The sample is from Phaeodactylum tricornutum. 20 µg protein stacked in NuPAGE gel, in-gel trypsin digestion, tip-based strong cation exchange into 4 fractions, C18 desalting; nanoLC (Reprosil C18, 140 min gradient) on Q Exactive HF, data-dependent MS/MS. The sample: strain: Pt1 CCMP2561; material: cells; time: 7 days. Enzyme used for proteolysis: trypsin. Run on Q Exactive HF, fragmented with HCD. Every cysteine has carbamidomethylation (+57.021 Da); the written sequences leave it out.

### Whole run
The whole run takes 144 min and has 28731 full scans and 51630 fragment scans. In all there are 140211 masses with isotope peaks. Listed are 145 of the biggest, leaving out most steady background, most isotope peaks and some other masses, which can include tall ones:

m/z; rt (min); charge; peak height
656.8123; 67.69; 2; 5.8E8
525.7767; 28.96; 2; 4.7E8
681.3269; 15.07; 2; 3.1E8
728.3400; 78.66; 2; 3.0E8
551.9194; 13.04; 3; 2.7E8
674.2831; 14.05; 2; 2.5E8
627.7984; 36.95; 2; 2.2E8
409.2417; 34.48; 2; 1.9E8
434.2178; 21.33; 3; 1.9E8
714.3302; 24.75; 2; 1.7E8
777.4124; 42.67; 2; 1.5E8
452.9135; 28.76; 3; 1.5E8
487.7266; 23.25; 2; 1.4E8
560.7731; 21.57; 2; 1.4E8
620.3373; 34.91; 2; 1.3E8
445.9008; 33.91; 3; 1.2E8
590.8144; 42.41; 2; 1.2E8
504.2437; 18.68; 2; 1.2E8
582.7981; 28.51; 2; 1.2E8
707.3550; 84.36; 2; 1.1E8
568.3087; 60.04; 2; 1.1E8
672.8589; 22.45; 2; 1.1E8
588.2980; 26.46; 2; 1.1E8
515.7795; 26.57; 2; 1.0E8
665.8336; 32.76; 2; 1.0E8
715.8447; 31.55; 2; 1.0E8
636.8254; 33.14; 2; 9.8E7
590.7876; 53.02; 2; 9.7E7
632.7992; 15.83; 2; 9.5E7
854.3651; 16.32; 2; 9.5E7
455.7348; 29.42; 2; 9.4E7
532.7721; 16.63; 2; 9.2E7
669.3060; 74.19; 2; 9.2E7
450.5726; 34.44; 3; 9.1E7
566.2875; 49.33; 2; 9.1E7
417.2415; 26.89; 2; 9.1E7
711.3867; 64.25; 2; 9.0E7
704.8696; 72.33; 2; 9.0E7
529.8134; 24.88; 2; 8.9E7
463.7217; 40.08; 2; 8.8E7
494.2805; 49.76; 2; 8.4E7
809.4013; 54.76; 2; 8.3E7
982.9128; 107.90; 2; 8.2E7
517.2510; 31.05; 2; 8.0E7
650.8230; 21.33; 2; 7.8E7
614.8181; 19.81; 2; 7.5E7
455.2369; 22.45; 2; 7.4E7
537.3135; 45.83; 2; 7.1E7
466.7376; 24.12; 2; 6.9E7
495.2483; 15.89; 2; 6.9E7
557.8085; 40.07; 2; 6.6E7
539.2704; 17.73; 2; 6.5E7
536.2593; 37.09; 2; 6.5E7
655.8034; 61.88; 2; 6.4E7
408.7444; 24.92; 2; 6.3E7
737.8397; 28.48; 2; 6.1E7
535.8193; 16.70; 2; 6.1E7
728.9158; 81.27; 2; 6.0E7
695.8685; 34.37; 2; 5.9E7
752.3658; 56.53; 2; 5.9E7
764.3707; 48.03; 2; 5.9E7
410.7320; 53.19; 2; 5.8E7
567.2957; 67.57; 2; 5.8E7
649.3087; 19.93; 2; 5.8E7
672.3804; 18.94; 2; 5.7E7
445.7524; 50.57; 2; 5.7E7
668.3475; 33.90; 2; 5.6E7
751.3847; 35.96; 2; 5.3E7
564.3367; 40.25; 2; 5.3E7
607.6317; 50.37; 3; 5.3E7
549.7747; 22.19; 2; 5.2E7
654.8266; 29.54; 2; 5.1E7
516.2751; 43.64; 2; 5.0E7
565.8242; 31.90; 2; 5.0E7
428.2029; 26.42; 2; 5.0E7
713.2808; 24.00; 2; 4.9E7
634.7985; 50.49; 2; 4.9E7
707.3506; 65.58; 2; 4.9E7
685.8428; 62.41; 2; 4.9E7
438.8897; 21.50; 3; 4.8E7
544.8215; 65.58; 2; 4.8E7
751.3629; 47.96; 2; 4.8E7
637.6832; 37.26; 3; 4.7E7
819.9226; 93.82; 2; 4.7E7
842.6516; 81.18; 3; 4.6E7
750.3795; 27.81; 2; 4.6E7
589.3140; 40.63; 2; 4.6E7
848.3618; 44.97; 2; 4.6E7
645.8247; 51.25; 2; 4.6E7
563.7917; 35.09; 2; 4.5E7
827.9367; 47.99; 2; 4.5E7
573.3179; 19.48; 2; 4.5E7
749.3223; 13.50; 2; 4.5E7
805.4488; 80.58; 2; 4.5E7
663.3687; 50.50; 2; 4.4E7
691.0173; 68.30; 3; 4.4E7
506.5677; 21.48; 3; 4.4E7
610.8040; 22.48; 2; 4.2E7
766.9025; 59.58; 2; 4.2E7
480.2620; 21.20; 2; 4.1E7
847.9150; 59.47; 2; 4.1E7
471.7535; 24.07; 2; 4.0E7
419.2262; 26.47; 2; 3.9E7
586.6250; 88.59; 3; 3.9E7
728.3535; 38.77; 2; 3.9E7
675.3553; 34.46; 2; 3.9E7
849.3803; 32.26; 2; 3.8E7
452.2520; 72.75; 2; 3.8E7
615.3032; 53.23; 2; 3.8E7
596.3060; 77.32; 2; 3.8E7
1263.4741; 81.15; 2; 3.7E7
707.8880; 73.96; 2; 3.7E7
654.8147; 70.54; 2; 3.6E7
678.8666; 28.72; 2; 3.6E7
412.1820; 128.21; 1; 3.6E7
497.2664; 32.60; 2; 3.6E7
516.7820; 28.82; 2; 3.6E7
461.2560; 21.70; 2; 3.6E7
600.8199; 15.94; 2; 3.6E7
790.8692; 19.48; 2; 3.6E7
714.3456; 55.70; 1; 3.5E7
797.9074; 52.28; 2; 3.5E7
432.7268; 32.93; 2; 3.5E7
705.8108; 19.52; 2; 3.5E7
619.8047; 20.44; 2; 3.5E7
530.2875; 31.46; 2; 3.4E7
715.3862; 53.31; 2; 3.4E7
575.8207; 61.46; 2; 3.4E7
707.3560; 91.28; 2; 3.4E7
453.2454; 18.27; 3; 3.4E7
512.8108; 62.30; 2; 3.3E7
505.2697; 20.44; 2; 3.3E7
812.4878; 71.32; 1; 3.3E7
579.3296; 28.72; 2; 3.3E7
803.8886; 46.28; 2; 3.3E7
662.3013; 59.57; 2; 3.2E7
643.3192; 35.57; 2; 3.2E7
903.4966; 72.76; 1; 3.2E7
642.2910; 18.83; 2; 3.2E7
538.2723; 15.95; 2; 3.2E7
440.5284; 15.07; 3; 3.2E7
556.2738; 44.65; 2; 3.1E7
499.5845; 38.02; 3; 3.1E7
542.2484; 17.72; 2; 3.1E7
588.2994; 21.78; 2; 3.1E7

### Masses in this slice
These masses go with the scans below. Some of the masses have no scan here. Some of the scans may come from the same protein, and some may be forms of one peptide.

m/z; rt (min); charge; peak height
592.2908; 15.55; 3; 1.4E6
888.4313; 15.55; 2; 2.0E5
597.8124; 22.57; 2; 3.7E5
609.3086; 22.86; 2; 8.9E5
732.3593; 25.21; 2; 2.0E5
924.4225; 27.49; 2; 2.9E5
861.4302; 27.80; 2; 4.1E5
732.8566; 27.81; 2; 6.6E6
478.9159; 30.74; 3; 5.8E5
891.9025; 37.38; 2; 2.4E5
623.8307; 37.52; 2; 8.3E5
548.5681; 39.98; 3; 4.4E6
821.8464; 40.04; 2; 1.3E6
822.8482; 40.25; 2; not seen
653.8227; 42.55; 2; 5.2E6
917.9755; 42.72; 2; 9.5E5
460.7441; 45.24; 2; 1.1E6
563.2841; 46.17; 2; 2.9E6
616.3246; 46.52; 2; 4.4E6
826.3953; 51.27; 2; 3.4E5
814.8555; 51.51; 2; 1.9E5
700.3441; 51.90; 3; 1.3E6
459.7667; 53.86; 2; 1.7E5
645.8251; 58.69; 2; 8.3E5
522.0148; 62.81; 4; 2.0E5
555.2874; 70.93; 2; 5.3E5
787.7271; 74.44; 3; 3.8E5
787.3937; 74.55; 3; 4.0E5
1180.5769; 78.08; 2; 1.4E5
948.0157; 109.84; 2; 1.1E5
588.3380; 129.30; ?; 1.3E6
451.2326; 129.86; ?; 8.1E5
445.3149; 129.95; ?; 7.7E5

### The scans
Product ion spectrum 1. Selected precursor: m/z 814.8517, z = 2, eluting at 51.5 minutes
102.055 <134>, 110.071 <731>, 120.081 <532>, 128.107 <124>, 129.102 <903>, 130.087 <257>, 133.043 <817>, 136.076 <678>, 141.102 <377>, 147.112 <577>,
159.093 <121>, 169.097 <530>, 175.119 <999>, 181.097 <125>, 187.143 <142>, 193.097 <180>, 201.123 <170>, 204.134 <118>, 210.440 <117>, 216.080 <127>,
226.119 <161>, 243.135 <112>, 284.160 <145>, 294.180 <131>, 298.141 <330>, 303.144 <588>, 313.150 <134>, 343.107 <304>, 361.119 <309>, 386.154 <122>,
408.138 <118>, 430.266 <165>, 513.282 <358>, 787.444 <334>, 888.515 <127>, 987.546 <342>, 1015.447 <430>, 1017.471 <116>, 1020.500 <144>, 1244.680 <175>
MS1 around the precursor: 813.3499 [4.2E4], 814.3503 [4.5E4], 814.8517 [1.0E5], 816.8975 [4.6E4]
Suggested sequence: EACMDTYDKPIHF with an M+2 precursor, probability 0.70
Peak identities: y2 = 303.14 | y4 = 513.28 | y8 = 1020.50 | b3 = 361.12 | b3-H2O = 343.11 | a1 = 102.06 | imm(H) = 110.07 | imm(F) = 120.08 | imm(C(cam)) = 133.04 | imm(Y) = 136.08

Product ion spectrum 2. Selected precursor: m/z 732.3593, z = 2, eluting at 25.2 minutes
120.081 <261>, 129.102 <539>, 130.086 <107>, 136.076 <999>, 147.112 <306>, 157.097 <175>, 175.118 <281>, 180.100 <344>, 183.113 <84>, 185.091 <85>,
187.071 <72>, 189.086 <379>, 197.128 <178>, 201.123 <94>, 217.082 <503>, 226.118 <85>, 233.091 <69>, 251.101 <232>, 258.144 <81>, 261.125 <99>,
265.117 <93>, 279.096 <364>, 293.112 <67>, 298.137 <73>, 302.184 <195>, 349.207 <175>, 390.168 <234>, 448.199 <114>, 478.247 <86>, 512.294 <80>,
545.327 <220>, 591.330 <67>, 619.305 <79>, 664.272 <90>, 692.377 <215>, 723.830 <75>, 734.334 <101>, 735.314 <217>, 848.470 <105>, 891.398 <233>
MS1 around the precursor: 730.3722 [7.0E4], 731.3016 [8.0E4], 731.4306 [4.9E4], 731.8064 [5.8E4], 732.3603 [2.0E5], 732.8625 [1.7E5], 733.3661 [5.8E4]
Suggested sequence: SEVGENGVTLTTEK, probability 0.90
Peak identities: y1 = 147.11 | y4 = 478.25 | y5 = 591.33 | y6 = 692.38 | y8 = 848.47 | b2 = 217.08 | y1-H2O = 129.10 | y1-NH3 = 130.09 | y2-H2O = 258.14 | b3-H2O = 298.14 | a2 = 189.09

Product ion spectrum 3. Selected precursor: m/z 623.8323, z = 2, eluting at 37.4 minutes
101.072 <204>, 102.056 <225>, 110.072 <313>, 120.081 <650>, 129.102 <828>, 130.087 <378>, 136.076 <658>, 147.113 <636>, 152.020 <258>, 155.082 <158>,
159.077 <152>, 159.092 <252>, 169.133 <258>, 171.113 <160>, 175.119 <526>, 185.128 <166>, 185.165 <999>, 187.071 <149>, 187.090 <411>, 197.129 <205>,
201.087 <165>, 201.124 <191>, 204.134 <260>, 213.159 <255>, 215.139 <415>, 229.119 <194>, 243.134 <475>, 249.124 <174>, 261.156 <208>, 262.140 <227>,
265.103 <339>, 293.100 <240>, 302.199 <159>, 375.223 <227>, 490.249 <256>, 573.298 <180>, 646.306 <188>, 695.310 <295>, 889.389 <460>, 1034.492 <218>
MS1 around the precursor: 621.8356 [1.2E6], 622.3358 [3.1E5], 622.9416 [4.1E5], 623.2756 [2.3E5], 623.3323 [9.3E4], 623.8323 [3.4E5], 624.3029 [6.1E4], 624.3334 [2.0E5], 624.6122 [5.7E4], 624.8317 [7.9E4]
Suggested sequence: IVDSTGALDIDK, probability 0.99
Peak identities: y1 = 147.11 | y2 = 262.14 | y3 = 375.22 | y4 = 490.25 | y10 = 1034.49 | b2 = 213.16 | y1-H2O = 129.10 | y1-NH3 = 130.09 | a2 = 185.17

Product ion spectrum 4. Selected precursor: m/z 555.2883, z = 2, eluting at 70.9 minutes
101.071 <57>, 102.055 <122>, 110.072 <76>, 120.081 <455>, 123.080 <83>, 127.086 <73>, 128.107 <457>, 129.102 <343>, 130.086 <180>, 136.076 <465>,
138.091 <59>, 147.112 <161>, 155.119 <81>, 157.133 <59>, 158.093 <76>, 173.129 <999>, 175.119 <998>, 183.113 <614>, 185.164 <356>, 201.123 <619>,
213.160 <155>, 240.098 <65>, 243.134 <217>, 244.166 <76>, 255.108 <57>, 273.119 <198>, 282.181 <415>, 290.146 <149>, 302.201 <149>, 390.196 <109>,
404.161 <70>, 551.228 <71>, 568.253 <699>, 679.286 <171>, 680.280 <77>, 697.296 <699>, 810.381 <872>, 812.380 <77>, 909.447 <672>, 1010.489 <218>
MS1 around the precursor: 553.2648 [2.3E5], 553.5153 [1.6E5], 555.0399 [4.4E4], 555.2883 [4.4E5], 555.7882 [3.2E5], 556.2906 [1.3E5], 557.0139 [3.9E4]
Suggested sequence: VTVIEFMDR, probability 0.99
Peak identities: y1 = 175.12 | y2 = 290.15 | y4 = 568.25 | y5 = 697.30 | y6 = 810.38 | y7 = 909.45 | y8 = 1010.49 | b2 = 201.12 | y1-NH3 = 158.09 | y2-NH3 = 273.12 | y3-NH3 = 404.16 | y4-NH3 = 551.23 | y5-H2O = 679.29 | b2-H2O = 183.11 | b3-H2O = 282.18 | a2 = 173.13 | int(VI-CO) = 185.16 | int(VI) = 213.16 | int(IE) = 243.13 | imm(E) = 102.06 | imm(F) = 120.08

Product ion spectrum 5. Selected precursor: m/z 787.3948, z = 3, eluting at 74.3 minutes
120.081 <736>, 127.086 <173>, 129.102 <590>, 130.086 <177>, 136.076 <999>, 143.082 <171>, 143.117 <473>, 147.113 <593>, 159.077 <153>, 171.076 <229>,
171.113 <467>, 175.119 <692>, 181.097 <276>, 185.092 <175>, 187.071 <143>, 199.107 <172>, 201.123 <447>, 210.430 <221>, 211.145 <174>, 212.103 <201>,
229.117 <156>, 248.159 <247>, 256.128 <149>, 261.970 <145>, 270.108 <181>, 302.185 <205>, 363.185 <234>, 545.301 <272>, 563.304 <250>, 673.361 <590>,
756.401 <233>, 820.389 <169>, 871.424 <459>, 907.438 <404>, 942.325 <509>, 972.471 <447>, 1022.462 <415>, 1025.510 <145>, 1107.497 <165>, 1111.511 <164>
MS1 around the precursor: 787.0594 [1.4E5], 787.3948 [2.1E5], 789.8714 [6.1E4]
Suggested sequence: GSISGPNGVNVELLDGGTESIDTK with an M+1 precursor, probability 0.85; GSISGPN[Deamidated]GVNVELLDGGTESIDTK, probability 0.05
A deamidated peptide is hard to tell from a heavier isotope of the unmodified one.
Peak identities for the first candidate: y1 = 147.11 | y2 = 248.16 | y3 = 363.19 | y5 = 563.30 | y9 = 907.44 | y10 = 1022.46 | y1-H2O = 129.10 | y1-NH3 = 130.09 | y5-H2O = 545.30

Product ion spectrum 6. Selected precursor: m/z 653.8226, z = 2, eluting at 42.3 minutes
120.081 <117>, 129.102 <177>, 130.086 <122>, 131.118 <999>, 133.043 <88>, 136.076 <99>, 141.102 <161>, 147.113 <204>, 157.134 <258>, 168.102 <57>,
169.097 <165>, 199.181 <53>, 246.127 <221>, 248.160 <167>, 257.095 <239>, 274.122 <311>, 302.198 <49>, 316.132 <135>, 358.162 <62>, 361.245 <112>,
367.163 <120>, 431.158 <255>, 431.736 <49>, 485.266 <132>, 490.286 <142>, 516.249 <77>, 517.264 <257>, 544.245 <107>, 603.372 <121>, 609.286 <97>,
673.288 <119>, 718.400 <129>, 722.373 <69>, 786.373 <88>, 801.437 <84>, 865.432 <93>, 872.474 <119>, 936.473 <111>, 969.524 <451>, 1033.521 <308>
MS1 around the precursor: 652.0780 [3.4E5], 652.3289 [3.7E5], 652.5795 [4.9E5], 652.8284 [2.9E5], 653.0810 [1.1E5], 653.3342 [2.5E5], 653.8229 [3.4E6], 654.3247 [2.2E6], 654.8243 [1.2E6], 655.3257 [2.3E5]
Suggested sequence: LCPAM[Oxidation]DIELTK, probability 0.99
Peak identities: y1 = 147.11 | y2 = 248.16 | y3 = 361.25 | y4 = 490.29 | y5 = 603.37 | y6 = 718.40 | y7 = 865.43 | y8 = 936.47 | y9 = 1033.52 | y9^2 = 517.26 | b2 = 274.12 | y1-H2O = 129.10 | y1-NH3 = 130.09 | y7-CH4SO = 801.44 | y8-CH4SO = 872.47 | y9-CH4SO = 969.52 | y9-CH4SO^2 = 485.27 | a2 = 246.13 | int(PAM[Oxidation]) = 316.13 | int(DIE) = 358.16 | int(PAM[Oxidation]D) = 431.16 | int(PAM[Oxidation]DI) = 544.25 | int(PAM[Oxidation]DIE) = 673.29 | imm(C(cam)) = 133.04

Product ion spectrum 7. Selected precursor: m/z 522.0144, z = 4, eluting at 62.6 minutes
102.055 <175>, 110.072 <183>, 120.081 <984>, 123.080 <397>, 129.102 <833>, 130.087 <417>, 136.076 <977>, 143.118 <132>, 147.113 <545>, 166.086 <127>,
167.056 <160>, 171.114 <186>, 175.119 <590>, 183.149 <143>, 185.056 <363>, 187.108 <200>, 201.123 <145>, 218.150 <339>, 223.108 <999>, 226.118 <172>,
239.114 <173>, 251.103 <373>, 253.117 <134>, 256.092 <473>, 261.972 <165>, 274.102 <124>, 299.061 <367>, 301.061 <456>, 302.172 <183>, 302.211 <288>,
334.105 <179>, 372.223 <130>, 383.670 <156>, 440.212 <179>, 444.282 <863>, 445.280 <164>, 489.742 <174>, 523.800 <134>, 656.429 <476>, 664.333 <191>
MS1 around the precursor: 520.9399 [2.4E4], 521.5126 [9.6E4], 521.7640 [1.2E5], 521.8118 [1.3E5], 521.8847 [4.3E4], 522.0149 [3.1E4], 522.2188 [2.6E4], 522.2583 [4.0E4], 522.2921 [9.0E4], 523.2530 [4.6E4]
Suggested sequence: THFADHGIVIDNVSMDIAK with an M+2 precursor, probability 0.90
Peak identities: y1 = 147.11 | y2 = 218.15 | y6 = 664.33 | b2 = 239.11 | b7^2 = 383.67 | b8^2 = 440.21 | b9^2 = 489.74 | y1-H2O = 129.10 | y1-NH3 = 130.09 | y2-NH3 = 201.12 | int(SMD) = 334.11 | imm(H) = 110.07 | imm(F) = 120.08

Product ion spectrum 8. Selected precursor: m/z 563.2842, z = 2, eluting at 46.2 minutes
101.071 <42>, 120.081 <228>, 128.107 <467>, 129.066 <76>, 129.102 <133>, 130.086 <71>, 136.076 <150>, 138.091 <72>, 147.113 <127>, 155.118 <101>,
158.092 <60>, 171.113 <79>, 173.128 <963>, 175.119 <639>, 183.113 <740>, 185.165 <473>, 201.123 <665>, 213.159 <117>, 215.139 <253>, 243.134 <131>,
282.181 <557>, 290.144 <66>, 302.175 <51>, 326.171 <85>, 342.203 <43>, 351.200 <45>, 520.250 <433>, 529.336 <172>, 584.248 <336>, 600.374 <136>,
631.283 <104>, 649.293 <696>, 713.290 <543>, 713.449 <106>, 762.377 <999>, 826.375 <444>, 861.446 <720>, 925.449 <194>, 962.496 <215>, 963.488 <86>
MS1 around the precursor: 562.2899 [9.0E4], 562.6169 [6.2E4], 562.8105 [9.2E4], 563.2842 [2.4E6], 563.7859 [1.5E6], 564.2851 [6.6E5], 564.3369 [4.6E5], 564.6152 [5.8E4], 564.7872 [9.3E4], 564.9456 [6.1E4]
Compared with scan 4, the neutral mass is about 15.99 Da heavier. Recurring here: that scan's b2, y1 and y2. Shifted by that mass: scan 4's y4 to 584.25, y5 to 713.29, y6 to 826.38, y7 to 925.45.
Suggested sequence: VTVIEFM[Oxidation]DR, probability 0.99
Peak identities: y1 = 175.12 | y2 = 290.14 | y4 = 584.25 | y5 = 713.29 | y6 = 826.38 | y7 = 925.45 | b2 = 201.12 | y1-NH3 = 158.09 | y4-CH4SO = 520.25 | y5-CH4SO = 649.29 | y6-CH4SO = 762.38 | y7-CH4SO = 861.45 | y8-CH4SO = 962.50 | b2-H2O = 183.11 | b3-H2O = 282.18 | a2 = 173.13 | int(VI-CO) = 185.17 | int(VI) = 213.16 | int(IE-CO) = 215.14 | int(IE) = 243.13 | int(VIE) = 342.20 | imm(F) = 120.08

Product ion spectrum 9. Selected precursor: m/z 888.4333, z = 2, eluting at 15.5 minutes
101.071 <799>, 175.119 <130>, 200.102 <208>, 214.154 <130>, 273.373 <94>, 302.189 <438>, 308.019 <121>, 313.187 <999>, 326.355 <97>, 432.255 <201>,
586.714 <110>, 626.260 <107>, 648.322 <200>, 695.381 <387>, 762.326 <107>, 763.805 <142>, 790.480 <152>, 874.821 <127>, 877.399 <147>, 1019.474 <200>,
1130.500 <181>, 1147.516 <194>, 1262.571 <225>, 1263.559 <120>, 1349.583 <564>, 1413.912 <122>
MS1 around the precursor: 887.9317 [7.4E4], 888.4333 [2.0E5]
Suggested sequence: IAQLSDQAANDTDREK with an M+1 precursor, probability 0.99
Peak identities: y3 = 432.26 | y5 = 648.32 | y7 = 877.40 | y9 = 1019.47 | y10 = 1147.52 | y11 = 1262.57 | y12 = 1349.58 | b3 = 313.19 | y10-NH3 = 1130.50 | int(AQ) = 200.10 | imm(Q) = 101.07

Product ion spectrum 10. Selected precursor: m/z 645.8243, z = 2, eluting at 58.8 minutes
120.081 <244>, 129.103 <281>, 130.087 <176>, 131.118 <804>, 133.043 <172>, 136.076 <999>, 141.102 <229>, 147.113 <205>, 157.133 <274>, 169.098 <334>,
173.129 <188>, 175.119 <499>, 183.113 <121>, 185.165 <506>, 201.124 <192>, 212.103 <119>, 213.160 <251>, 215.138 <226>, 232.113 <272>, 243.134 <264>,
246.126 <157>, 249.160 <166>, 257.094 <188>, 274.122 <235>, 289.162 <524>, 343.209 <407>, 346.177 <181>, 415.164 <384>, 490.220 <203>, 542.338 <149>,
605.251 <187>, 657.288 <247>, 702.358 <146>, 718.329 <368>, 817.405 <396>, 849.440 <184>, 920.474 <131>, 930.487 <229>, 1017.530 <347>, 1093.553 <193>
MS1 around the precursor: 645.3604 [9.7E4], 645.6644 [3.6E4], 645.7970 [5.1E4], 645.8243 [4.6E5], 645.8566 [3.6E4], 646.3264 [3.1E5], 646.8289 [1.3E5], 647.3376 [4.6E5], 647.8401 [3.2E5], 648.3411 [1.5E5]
Relative to scan 6, the neutral mass is about 16.00 Da lighter. The peaks in common include that scan's b2 and y1. Moved by the same mass: that scan's y7 to 849.44, y8 to 920.47, y9 to 1017.53.
Suggested sequence: LCPAMDIELTK, probability 0.90
Peak identities: y1 = 147.11 | y7 = 849.44 | y8 = 920.47 | y9 = 1017.53 | b2 = 274.12 | y1-H2O = 129.10 | y1-NH3 = 130.09 | a2 = 246.13 | imm(C(cam)) = 133.04

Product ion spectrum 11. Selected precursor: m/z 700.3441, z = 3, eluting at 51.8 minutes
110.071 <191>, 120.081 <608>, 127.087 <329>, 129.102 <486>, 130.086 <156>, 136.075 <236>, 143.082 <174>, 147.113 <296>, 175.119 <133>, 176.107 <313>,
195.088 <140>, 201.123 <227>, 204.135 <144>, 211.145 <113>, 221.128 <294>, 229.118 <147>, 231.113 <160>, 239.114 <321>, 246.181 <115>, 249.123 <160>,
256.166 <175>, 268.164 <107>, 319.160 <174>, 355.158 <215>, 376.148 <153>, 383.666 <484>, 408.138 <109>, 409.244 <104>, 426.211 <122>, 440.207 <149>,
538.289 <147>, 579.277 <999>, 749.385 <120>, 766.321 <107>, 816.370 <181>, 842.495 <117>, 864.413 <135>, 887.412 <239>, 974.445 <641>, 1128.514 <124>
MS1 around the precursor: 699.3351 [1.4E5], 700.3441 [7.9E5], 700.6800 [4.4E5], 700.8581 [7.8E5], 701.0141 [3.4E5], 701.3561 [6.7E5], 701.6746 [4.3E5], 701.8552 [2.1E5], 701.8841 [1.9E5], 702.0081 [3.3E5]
Suggested sequence: THFADHGIVIDNVSM[Oxidation]DIAK, probability 0.90
Peak identities: y1 = 147.11 | b2 = 239.11 | b4^2 = 229.12 | b6^2 = 355.16 | b7 = 766.32 | b7^2 = 383.67 | b8^2 = 440.21 | y1-H2O = 129.10 | y1-NH3 = 130.09 | y2-NH3 = 201.12 | imm(H) = 110.07 | imm(F) = 120.08

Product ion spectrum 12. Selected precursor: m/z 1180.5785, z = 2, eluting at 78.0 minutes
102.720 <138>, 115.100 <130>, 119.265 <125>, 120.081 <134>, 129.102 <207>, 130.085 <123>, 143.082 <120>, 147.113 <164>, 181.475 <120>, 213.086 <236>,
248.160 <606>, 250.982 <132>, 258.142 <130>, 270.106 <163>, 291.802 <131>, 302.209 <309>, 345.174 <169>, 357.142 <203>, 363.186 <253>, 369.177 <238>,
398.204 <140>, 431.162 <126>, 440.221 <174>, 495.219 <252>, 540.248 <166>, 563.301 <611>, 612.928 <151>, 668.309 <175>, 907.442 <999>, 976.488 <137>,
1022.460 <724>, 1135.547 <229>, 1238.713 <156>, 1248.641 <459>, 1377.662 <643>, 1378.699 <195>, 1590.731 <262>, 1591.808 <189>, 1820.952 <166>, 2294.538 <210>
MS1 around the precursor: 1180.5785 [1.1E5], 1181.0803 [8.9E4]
Suggested sequence: GSISGPN[Deamidated]GVNVELLDGGTESIDTK, probability 0.75; GSISGPNGVN[Deamidated]VELLDGGTESIDTK, probability 0.10
Peak identities for the first candidate: y1 = 147.11 | y2 = 248.16 | y3 = 363.19 | y5 = 563.30 | y9 = 907.44 | y10 = 1022.46 | y11 = 1135.55 | y12 = 1248.64 | y13 = 1377.66 | b3 = 258.14 | b4 = 345.17 | y1-H2O = 129.10 | y1-NH3 = 130.09 | int(PN[Deamidated]) = 213.09 | int(GPN[Deamidated]) = 270.11 | int(PN[Deamidated]GV) = 369.18

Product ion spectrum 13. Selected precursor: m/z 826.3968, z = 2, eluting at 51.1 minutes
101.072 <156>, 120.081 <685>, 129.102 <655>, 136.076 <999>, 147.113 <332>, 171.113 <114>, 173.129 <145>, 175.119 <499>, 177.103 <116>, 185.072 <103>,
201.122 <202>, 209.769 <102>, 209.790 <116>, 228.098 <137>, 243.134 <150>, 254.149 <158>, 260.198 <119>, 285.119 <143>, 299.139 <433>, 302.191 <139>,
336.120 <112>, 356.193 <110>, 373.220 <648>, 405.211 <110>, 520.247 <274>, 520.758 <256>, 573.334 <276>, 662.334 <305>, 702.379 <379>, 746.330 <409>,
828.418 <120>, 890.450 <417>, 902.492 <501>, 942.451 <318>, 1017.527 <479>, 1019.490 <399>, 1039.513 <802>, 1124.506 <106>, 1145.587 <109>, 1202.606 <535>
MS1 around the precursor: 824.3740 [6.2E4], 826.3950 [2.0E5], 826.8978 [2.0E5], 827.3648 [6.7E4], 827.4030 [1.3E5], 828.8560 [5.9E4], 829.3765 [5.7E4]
Suggested sequence: GSTGFGQDSIESLPTR, probability 0.99
Peak identities: y1 = 175.12 | y3 = 373.22 | y5 = 573.33 | y6 = 702.38 | y8 = 902.49 | y9 = 1017.53 | y10 = 1145.59 | y11 = 1202.61 | y3-NH3 = 356.19 | b3-H2O = 228.10 | b4-H2O = 285.12 | imm(Q) = 101.07 | imm(F) = 120.08

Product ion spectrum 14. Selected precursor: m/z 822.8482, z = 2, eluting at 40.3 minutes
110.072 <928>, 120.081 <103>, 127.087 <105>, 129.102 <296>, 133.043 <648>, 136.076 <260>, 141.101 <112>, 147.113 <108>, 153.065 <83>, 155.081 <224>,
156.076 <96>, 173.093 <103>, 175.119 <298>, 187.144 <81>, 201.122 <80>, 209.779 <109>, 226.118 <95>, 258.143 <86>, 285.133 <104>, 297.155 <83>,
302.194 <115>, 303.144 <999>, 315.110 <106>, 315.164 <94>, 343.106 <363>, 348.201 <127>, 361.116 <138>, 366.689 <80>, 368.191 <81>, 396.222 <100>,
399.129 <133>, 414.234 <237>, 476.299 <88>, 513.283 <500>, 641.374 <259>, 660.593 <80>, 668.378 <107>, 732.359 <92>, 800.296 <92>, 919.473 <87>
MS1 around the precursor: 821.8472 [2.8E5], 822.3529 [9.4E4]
Suggested sequence: EACM[Oxidation]DTYDKPIHF with an M+2 precursor, probability 0.80
Peak identities: y2 = 303.14 | y4 = 513.28 | y5 = 641.37 | y7 = 919.47 | b3 = 361.12 | y2-H2O = 285.13 | b3-H2O = 343.11 | a2 = 173.09 | int(PIH) = 348.20 | int(KPIH) = 476.30 | imm(H) = 110.07 | imm(F) = 120.08 | imm(C(cam)) = 133.04 | imm(Y) = 136.08

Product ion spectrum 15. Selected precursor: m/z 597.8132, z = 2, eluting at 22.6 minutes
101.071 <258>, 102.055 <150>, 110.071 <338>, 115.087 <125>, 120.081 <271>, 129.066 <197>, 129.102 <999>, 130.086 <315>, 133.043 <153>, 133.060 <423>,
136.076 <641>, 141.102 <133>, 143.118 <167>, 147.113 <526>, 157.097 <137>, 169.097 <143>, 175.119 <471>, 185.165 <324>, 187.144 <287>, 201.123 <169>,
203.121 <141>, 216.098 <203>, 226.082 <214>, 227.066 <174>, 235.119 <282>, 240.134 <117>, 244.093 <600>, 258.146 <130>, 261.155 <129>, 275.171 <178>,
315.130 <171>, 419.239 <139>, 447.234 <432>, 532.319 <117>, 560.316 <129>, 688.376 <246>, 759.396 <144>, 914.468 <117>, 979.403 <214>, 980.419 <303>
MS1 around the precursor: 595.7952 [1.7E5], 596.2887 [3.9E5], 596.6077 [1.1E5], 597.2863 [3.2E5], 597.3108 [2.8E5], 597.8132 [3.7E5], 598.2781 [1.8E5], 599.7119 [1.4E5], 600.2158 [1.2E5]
Suggested sequence: DQAAFDSALKK with an M+1 precursor, probability 0.40
Peak identities: y1 = 147.11 | b2 = 244.09 | b3 = 315.13 | y1-H2O = 129.10 | y1-NH3 = 130.09 | b2-H2O = 226.08 | b2-NH3 = 227.07 | a2 = 216.10 | imm(Q) = 101.07 | imm(F) = 120.08

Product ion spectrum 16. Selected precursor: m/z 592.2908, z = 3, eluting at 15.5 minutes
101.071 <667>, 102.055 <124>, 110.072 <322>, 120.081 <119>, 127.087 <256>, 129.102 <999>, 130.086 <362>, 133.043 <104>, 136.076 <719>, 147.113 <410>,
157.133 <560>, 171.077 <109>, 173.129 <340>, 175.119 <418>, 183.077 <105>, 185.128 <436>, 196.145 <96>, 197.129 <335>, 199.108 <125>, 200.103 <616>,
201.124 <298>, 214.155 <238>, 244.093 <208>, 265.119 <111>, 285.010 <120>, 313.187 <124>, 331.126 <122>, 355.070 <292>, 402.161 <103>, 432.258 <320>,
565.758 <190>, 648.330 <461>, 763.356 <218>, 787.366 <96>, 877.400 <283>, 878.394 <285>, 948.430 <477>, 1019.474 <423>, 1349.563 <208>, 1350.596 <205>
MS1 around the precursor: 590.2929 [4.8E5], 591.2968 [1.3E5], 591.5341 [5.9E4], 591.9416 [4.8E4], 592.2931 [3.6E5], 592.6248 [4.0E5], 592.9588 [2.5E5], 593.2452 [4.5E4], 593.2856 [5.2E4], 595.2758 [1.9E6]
Suggested sequence: IAQLSDQAANDTDREK, probability 0.99
Peak identities: y1 = 147.11 | y3 = 432.26 | y5 = 648.33 | y6 = 763.36 | y7 = 877.40 | y8 = 948.43 | y9 = 1019.47 | b2 = 185.13 | b3 = 313.19 | y1-H2O = 129.10 | y1-NH3 = 130.09 | y10-NH3^2 = 565.76 | a2 = 157.13 | int(SDQ) = 331.13 | int(SDQA) = 402.16 | imm(Q) = 101.07 | imm(E) = 102.06

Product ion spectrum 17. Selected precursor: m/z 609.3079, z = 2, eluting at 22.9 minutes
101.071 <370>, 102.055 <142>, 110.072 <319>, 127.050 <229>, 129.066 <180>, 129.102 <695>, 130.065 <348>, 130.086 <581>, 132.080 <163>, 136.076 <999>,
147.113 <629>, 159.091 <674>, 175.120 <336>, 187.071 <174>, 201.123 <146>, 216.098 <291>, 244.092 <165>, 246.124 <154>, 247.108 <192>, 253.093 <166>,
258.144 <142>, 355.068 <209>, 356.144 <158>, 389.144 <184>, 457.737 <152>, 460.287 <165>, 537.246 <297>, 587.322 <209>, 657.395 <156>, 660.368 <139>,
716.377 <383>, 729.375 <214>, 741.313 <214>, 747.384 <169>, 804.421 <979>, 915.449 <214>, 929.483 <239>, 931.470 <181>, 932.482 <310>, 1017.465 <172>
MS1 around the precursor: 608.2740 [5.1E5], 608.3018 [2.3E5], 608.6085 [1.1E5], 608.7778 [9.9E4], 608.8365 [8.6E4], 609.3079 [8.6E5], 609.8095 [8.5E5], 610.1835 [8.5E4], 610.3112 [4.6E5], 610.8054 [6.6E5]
Suggested sequence: ADVQGSAEALTR, probability 0.99
Peak identities: y1 = 175.12 | y4 = 460.29 | y6 = 660.37 | y8 = 804.42 | y9 = 932.48 | b2 = 187.07 | y9-NH3 = 915.45 | y9-H2O^2 = 457.74 | b8-NH3 = 741.31 | a3 = 258.14 | int(GSA) = 216.10 | imm(Q) = 101.07 | imm(E) = 102.06

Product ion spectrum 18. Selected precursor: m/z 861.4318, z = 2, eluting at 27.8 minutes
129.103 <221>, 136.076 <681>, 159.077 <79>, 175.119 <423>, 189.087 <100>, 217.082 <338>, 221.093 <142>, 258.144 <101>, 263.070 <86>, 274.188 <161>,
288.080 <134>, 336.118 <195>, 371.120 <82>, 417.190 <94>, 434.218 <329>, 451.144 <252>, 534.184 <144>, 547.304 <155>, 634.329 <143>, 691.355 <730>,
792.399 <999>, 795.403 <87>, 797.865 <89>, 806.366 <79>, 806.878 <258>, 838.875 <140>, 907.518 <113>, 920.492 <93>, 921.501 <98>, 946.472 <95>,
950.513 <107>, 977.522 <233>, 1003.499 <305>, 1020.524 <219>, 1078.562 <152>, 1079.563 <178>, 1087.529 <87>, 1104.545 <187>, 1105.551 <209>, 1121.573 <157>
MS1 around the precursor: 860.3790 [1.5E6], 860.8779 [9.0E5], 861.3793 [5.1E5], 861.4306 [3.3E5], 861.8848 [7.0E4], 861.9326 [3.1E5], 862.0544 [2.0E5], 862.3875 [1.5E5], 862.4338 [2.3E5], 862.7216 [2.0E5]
Suggested sequence: SEVGENGVTLTTEK[Carbamyl]SK, probability 0.25; SEVGENGVTLTTEKSK[Carbamyl], probability 0.10; KFRQGQQNM[Oxidation]NLWR, probability 0.05
Peak identities for the first candidate: y8 = 950.51 | b2 = 217.08 | b11 = 1087.53 | y1-H2O = 129.10 | a2 = 189.09

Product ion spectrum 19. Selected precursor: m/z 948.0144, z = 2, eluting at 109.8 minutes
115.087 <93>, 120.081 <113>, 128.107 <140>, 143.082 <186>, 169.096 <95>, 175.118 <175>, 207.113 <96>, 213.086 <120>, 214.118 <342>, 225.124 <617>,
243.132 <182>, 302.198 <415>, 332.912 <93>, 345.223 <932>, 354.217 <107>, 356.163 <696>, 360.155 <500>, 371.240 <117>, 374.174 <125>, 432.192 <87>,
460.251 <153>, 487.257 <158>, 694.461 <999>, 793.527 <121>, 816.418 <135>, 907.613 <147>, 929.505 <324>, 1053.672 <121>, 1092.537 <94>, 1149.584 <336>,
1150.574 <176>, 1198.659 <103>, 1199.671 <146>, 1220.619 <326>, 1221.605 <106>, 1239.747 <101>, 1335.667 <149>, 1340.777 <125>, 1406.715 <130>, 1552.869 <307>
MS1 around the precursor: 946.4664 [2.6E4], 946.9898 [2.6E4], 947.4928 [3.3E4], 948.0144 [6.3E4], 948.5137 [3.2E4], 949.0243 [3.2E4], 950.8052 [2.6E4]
Suggested sequence: AAAEPDTGEFLVPLLPVR, probability 0.99
Peak identities: y1 = 175.12 | y3 = 371.24 | y6 = 694.46 | y7 = 793.53 | y9 = 1053.67 | y11 = 1239.75 | y12 = 1340.78 | y14 = 1552.87 | b2 = 143.08 | b3 = 214.12 | y3-NH3 = 354.22 | a2 = 115.09 | imm(F) = 120.08

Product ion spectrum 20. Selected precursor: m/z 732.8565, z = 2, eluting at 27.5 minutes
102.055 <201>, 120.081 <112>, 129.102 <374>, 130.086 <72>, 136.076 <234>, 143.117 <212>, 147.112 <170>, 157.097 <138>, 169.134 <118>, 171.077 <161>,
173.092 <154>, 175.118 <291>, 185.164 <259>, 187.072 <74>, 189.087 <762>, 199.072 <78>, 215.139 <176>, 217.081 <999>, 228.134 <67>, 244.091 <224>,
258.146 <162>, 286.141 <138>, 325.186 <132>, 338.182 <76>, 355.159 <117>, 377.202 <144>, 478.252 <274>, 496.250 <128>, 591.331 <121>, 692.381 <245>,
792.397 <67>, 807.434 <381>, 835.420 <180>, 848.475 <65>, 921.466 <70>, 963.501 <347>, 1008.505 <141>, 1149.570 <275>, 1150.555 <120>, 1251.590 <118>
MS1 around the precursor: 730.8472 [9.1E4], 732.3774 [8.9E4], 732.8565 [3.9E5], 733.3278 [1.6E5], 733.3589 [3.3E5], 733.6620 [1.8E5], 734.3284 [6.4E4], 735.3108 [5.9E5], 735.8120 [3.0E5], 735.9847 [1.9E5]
Compared with scan 2, the neutral mass is about 0.99 Da heavier. Recurring here: that scan's b2, y1, y4, y5, y6 and y8.
Suggested sequence: SEVGEN[Deamidated]GVTLTTEK, probability 0.99
Peak identities: y1 = 147.11 | y3 = 377.20 | y4 = 478.25 | y5 = 591.33 | y6 = 692.38 | y8 = 848.48 | y9 = 963.50 | y11 = 1149.57 | b2 = 217.08 | y1-H2O = 129.10 | y1-NH3 = 130.09 | y2-H2O = 258.15 | b2-H2O = 199.07 | b4-H2O = 355.16 | a2 = 189.09 | int(VG) = 157.10 | int(GE) = 187.07 | int(TL) = 215.14 | int(EVG) = 286.14 | imm(E) = 102.06

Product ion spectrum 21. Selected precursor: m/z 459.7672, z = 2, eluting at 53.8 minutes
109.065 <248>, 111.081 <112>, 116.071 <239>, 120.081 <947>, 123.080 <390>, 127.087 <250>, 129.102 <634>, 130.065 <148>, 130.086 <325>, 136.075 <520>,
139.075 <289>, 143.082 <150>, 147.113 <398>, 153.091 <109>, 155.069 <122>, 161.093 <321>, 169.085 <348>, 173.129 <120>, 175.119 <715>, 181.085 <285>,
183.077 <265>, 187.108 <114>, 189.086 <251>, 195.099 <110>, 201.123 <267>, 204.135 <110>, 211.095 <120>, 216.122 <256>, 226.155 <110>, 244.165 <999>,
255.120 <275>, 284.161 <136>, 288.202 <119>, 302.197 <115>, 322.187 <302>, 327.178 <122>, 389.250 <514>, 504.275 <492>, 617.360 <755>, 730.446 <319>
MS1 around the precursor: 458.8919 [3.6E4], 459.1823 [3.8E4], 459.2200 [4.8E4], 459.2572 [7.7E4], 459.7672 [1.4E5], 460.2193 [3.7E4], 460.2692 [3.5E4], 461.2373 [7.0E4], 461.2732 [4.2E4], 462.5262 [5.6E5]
Suggested sequence: TSLLDTIR, probability 0.99
Peak identities: y1 = 175.12 | y2 = 288.20 | y3 = 389.25 | y4 = 504.28 | y5 = 617.36 | y6 = 730.45 | b2 = 189.09 | b3-H2O = 284.16 | a2 = 161.09

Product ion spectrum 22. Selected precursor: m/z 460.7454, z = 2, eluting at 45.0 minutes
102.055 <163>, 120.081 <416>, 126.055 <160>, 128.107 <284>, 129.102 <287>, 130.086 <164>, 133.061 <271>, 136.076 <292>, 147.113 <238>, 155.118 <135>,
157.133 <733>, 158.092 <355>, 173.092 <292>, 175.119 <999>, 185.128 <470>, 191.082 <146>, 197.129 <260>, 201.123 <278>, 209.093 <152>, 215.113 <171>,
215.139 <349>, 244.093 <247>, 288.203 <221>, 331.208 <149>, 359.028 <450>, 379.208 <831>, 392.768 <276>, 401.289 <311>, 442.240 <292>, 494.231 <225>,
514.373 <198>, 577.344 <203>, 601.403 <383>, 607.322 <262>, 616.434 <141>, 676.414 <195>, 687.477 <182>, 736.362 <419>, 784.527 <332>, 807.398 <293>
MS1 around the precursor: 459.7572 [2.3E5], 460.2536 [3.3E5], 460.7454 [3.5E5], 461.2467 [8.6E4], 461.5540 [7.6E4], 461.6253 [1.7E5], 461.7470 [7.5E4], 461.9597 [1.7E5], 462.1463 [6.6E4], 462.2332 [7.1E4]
Suggested sequence: LAELDGFR, probability 0.99
Peak identities: y1 = 175.12 | y3 = 379.21 | y4 = 494.23 | y5 = 607.32 | y6 = 736.36 | y7 = 807.40 | b2 = 185.13 | y1-NH3 = 158.09 | a2 = 157.13 | imm(E) = 102.06 | imm(F) = 120.08

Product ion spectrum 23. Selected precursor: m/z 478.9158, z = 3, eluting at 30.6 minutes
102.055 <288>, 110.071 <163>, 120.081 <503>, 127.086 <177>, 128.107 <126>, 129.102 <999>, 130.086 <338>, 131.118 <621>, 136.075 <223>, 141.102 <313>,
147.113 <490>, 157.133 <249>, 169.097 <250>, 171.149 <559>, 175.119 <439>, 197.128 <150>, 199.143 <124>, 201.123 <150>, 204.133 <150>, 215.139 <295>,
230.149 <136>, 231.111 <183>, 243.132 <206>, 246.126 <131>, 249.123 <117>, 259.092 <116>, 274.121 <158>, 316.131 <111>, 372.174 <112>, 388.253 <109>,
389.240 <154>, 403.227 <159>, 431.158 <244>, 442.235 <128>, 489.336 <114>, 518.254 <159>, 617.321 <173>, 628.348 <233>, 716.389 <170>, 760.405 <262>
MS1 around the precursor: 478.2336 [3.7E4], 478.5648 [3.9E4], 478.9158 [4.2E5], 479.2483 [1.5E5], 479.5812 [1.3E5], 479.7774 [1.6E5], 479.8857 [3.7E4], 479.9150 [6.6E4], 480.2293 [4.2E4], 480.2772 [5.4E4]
Compared with scan 6, this peptide measures about 128.09 Da heavier. Recurring here: that scan's b2 and y1. Moved by the same mass: scan 6's y3 to 489.34 (y4 here).
Suggested sequence: LCPAM[Oxidation]DIELTKK, probability 0.90
Peak identities: y1 = 147.11 | y4 = 489.34 | b2 = 274.12 | y1-H2O = 129.10 | y1-NH3 = 130.09 | a2 = 246.13 | imm(E) = 102.06

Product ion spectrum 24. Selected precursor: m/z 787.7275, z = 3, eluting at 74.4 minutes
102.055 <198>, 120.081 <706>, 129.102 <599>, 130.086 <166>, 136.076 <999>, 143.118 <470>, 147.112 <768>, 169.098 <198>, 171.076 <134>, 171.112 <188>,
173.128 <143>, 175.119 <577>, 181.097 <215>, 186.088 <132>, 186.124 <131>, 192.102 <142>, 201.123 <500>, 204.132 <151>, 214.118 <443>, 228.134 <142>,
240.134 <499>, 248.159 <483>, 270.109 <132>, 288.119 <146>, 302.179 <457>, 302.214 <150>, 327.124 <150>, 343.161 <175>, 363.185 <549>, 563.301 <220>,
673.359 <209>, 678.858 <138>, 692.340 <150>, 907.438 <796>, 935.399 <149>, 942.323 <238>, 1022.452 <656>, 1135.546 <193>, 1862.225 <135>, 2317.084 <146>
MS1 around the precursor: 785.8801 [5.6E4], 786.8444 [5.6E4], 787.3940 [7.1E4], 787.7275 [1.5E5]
Suggested sequence: GSISGPNGVNVELLDGGTESIDTK with an M+2 precursor, probability 0.80; GSISGPN[Deamidated]GVNVELLDGGTESIDTK with an M+1 precursor, probability 0.05
A deamidated peptide is hard to tell from a heavier isotope of the unmodified one.
Peak identities for the first candidate: y1 = 147.11 | y2 = 248.16 | y3 = 363.19 | y5 = 563.30 | y6 = 692.34 | y9 = 907.44 | y10 = 1022.45 | y11 = 1135.55 | y1-H2O = 129.10 | y1-NH3 = 130.09 | b3-H2O = 240.13 | int(GTE-H2O) = 270.11 | int(GTE) = 288.12 | int(NVE) = 343.16 | imm(E) = 102.06

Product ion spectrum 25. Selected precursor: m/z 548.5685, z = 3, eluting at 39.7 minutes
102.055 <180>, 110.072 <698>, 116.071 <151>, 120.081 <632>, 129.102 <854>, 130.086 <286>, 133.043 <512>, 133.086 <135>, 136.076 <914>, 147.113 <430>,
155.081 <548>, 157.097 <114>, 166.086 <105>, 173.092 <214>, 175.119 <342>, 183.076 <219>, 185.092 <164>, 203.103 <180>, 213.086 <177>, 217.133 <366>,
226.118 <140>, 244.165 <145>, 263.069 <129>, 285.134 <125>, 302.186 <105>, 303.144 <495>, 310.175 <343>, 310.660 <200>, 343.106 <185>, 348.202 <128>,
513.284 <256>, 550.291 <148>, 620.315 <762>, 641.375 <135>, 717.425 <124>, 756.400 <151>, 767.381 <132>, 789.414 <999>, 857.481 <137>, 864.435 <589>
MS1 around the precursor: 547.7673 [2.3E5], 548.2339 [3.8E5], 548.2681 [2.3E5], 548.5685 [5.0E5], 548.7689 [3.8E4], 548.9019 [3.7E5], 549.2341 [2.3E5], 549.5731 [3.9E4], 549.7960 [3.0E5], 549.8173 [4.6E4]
Suggested sequence: EACM[Oxidation]DTYDKPIHF with an M+1 precursor, probability 0.90
Peak identities: y1 = 166.09 | y2 = 303.14 | y4 = 513.28 | y5 = 641.38 | y6 = 756.40 | y2-H2O = 285.13 | b2-H2O = 183.08 | b3-H2O = 343.11 | a1 = 102.06 | a2 = 173.09 | int(PIH) = 348.20 | imm(H) = 110.07 | imm(F) = 120.08 | imm(C(cam)) = 133.04 | imm(Y) = 136.08

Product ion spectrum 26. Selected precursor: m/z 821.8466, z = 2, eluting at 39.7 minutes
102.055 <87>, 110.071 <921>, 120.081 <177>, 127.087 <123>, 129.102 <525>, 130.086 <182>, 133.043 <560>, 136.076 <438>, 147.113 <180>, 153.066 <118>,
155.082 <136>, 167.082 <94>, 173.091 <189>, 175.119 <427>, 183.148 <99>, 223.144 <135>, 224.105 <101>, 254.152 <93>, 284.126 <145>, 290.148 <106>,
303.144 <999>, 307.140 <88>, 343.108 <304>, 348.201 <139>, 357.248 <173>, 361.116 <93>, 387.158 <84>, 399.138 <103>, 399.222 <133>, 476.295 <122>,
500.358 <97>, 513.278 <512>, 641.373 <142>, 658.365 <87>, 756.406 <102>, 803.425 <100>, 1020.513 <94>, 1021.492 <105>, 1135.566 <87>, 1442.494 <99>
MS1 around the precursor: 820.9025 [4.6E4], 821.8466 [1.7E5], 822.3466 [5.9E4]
Suggested sequence: EACM[Oxidation]DTYDKPIHF, probability 0.99
Peak identities: y2 = 303.14 | y4 = 513.28 | y5 = 641.37 | y6 = 756.41 | y8 = 1020.51 | b3 = 361.12 | b3-H2O = 343.11 | a1 = 102.06 | a2 = 173.09 | int(PIH) = 348.20 | int(KPIH) = 476.30 | imm(H) = 110.07 | imm(F) = 120.08 | imm(C(cam)) = 133.04 | imm(Y) = 136.08

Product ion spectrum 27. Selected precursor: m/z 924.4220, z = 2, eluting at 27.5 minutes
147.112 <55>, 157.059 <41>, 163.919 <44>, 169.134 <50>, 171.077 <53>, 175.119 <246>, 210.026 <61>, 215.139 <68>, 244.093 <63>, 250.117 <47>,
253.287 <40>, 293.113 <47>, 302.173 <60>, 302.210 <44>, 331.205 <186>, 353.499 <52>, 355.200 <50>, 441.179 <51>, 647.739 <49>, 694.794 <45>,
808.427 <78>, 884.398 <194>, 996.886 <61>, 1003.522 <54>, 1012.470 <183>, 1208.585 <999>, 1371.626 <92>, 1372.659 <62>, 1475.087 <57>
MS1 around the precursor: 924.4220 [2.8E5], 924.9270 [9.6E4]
Suggested sequence: SSSTNYPVQSSSYEGVR, probability 0.90
Peak identities: y1 = 175.12 | y3 = 331.21 | y8 = 884.40 | y9 = 1012.47 | y11 = 1208.59 | b2-H2O = 157.06 | b3-H2O = 244.09 | int(YE) = 293.11

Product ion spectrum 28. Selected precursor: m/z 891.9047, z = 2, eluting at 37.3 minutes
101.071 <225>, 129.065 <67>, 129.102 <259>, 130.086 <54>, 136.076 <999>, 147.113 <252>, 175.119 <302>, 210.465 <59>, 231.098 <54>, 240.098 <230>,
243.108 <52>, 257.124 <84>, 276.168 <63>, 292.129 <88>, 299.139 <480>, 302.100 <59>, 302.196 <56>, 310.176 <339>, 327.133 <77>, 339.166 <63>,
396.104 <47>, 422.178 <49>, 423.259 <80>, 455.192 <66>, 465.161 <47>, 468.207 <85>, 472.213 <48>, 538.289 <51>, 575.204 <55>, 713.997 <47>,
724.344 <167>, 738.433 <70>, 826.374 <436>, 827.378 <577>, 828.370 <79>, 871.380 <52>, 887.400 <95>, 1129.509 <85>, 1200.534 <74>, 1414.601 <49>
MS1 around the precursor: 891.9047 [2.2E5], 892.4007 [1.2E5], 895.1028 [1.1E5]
Suggested sequence: YYQQANQYGEDIYK, probability 0.99
Peak identities: y1 = 147.11 | y2 = 310.18 | y3 = 423.26 | y4 = 538.29 | y6 = 724.34 | y7 = 887.40 | y9 = 1129.51 | y10 = 1200.53 | b2 = 327.13 | b3 = 455.19 | y1-H2O = 129.10 | y1-NH3 = 130.09 | a2 = 299.14 | int(NQ) = 243.11 | int(QQ) = 257.12 | int(YQ) = 292.13 | int(YGED) = 465.16 | imm(Q) = 101.07 | imm(Y) = 136.08

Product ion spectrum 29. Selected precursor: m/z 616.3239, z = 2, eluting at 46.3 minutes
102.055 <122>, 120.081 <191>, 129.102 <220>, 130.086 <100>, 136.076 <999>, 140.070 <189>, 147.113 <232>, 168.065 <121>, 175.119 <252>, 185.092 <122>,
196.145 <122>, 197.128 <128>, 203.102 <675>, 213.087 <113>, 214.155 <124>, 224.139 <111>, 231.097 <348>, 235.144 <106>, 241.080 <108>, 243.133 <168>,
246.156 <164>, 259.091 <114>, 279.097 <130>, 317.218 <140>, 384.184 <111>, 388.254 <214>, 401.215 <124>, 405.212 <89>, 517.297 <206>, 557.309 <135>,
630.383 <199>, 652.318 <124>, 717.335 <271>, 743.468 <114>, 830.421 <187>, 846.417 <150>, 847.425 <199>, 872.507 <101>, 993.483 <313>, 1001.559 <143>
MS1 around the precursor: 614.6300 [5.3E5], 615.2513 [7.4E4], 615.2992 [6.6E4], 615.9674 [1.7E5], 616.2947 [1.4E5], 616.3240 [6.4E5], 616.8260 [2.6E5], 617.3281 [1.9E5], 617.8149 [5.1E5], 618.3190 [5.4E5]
Suggested sequence: TEEELIEAGIK, probability 0.99
Peak identities: y1 = 147.11 | y3 = 317.22 | y4 = 388.25 | y5 = 517.30 | y6 = 630.38 | y7 = 743.47 | y8 = 872.51 | y9 = 1001.56 | b2 = 231.10 | y1-H2O = 129.10 | y1-NH3 = 130.09 | b2-H2O = 213.09 | a2 = 203.10 | imm(E) = 102.06

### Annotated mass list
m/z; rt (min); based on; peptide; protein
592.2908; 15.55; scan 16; IAQLSDQAANDTDREK; Uncharacterized protein (A0A8J9SBK4)
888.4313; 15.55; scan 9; IAQLSDQAANDTDREK with an M+1 precursor; Uncharacterized protein (A0A8J9SBK4)
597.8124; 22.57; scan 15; DQAAFDSALKK with an M+1 precursor (only a guess); ABM domain-containing protein (B7FRK6), if the peptide is right
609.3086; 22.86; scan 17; ADVQGSAEALTR; Translation initiation factor IF-2, chloroplastic (A0A8J9XBY4)
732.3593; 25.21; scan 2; SEVGENGVTLTTEK; DLDH
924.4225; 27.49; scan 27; SSSTNYPVQSSSYEGVR; PSP1 C-terminal domain-containing protein (B5Y510)
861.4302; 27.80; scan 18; SEVGENGVTLTTEK[Carbamyl]SK (only a guess); DLDH, if the peptide is right
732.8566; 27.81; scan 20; SEVGEN[Deamidated]GVTLTTEK; DLDH
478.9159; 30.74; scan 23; LCPAM[Oxidation]DIELTKK; DLDH
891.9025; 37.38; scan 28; YYQQANQYGEDIYK; PSP1 C-terminal domain-containing protein (B5Y510)
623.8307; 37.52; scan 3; IVDSTGALDIDK; DLDH
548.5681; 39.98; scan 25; EACM[Oxidation]DTYDKPIHF with an M+1 precursor; DLDH
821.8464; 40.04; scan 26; EACM[Oxidation]DTYDKPIHF; DLDH
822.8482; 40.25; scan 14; EACM[Oxidation]DTYDKPIHF with an M+2 precursor (uncertain); DLDH, if the peptide is right
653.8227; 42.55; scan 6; LCPAM[Oxidation]DIELTK; DLDH
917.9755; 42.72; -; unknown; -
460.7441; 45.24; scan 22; LAELDGFR; ABM domain-containing protein (B7FRK6)
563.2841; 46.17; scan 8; VTVIEFM[Oxidation]DR; DLDH
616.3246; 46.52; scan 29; TEEELIEAGIK; DLDH
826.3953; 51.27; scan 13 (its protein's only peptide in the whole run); GSTGFGQDSIESLPTR; Prolyl endopeptidase (A0A8J9S6Y8) (rests on one peptide)
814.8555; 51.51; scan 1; EACMDTYDKPIHF with an M+2 precursor (uncertain); DLDH, if the peptide is right
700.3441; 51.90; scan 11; THFADHGIVIDNVSM[Oxidation]DIAK; DLDH
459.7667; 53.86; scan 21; TSLLDTIR; Translation initiation factor IF-2, chloroplastic (A0A8J9XBY4)
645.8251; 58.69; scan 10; LCPAMDIELTK; DLDH
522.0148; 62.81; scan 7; THFADHGIVIDNVSMDIAK with an M+2 precursor; DLDH
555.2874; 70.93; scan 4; VTVIEFMDR; DLDH
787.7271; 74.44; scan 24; GSISGPNGVNVELLDGGTESIDTK with an M+2 precursor (uncertain); DLDH
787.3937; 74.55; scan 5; GSISGPNGVNVELLDGGTESIDTK with an M+1 precursor; DLDH
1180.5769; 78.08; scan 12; GSISGPN[Deamidated]GVNVELLDGGTESIDTK (uncertain); DLDH
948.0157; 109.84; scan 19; AAAEPDTGEFLVPLLPVR; Uncharacterized protein (A0A8J9SBK4)
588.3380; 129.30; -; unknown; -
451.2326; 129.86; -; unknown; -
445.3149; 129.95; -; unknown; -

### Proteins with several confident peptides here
- Scans 2, 3, 4, 5, 6, 7, 8, 10, 11, 12, 20, 23, 24, 25, 26 and 29: 9 peptides of Dihydrolipoyl dehydrogenase (DLDH, B7FVM3). These scans cover residues 96-114, 146-169, 194-205, 233-253, 274-287, 397-407 and 488-500 of its 500 residues. Scans 1, 14 and 18 may belong here too.
- Scans 9, 16 and 19: 2 peptides of Uncharacterized protein (PTTT1_LOCUS40245, A0A8J9SBK4). These scans cover residues 113-128 and 164-181 of its 326 residues.
- Scans 17 and 21: 2 peptides of Translation initiation factor IF-2, chloroplastic (PTTT1_LOCUS47509, A0A8J9XBY4). These scans cover residues 39-46 and 331-342 of its 523 residues.
- Scans 27 and 28: 2 peptides of PSP1 C-terminal domain-containing protein (PHATR_43996, B5Y510). These scans cover residues 418-431 and 438-454 of its 838 residues.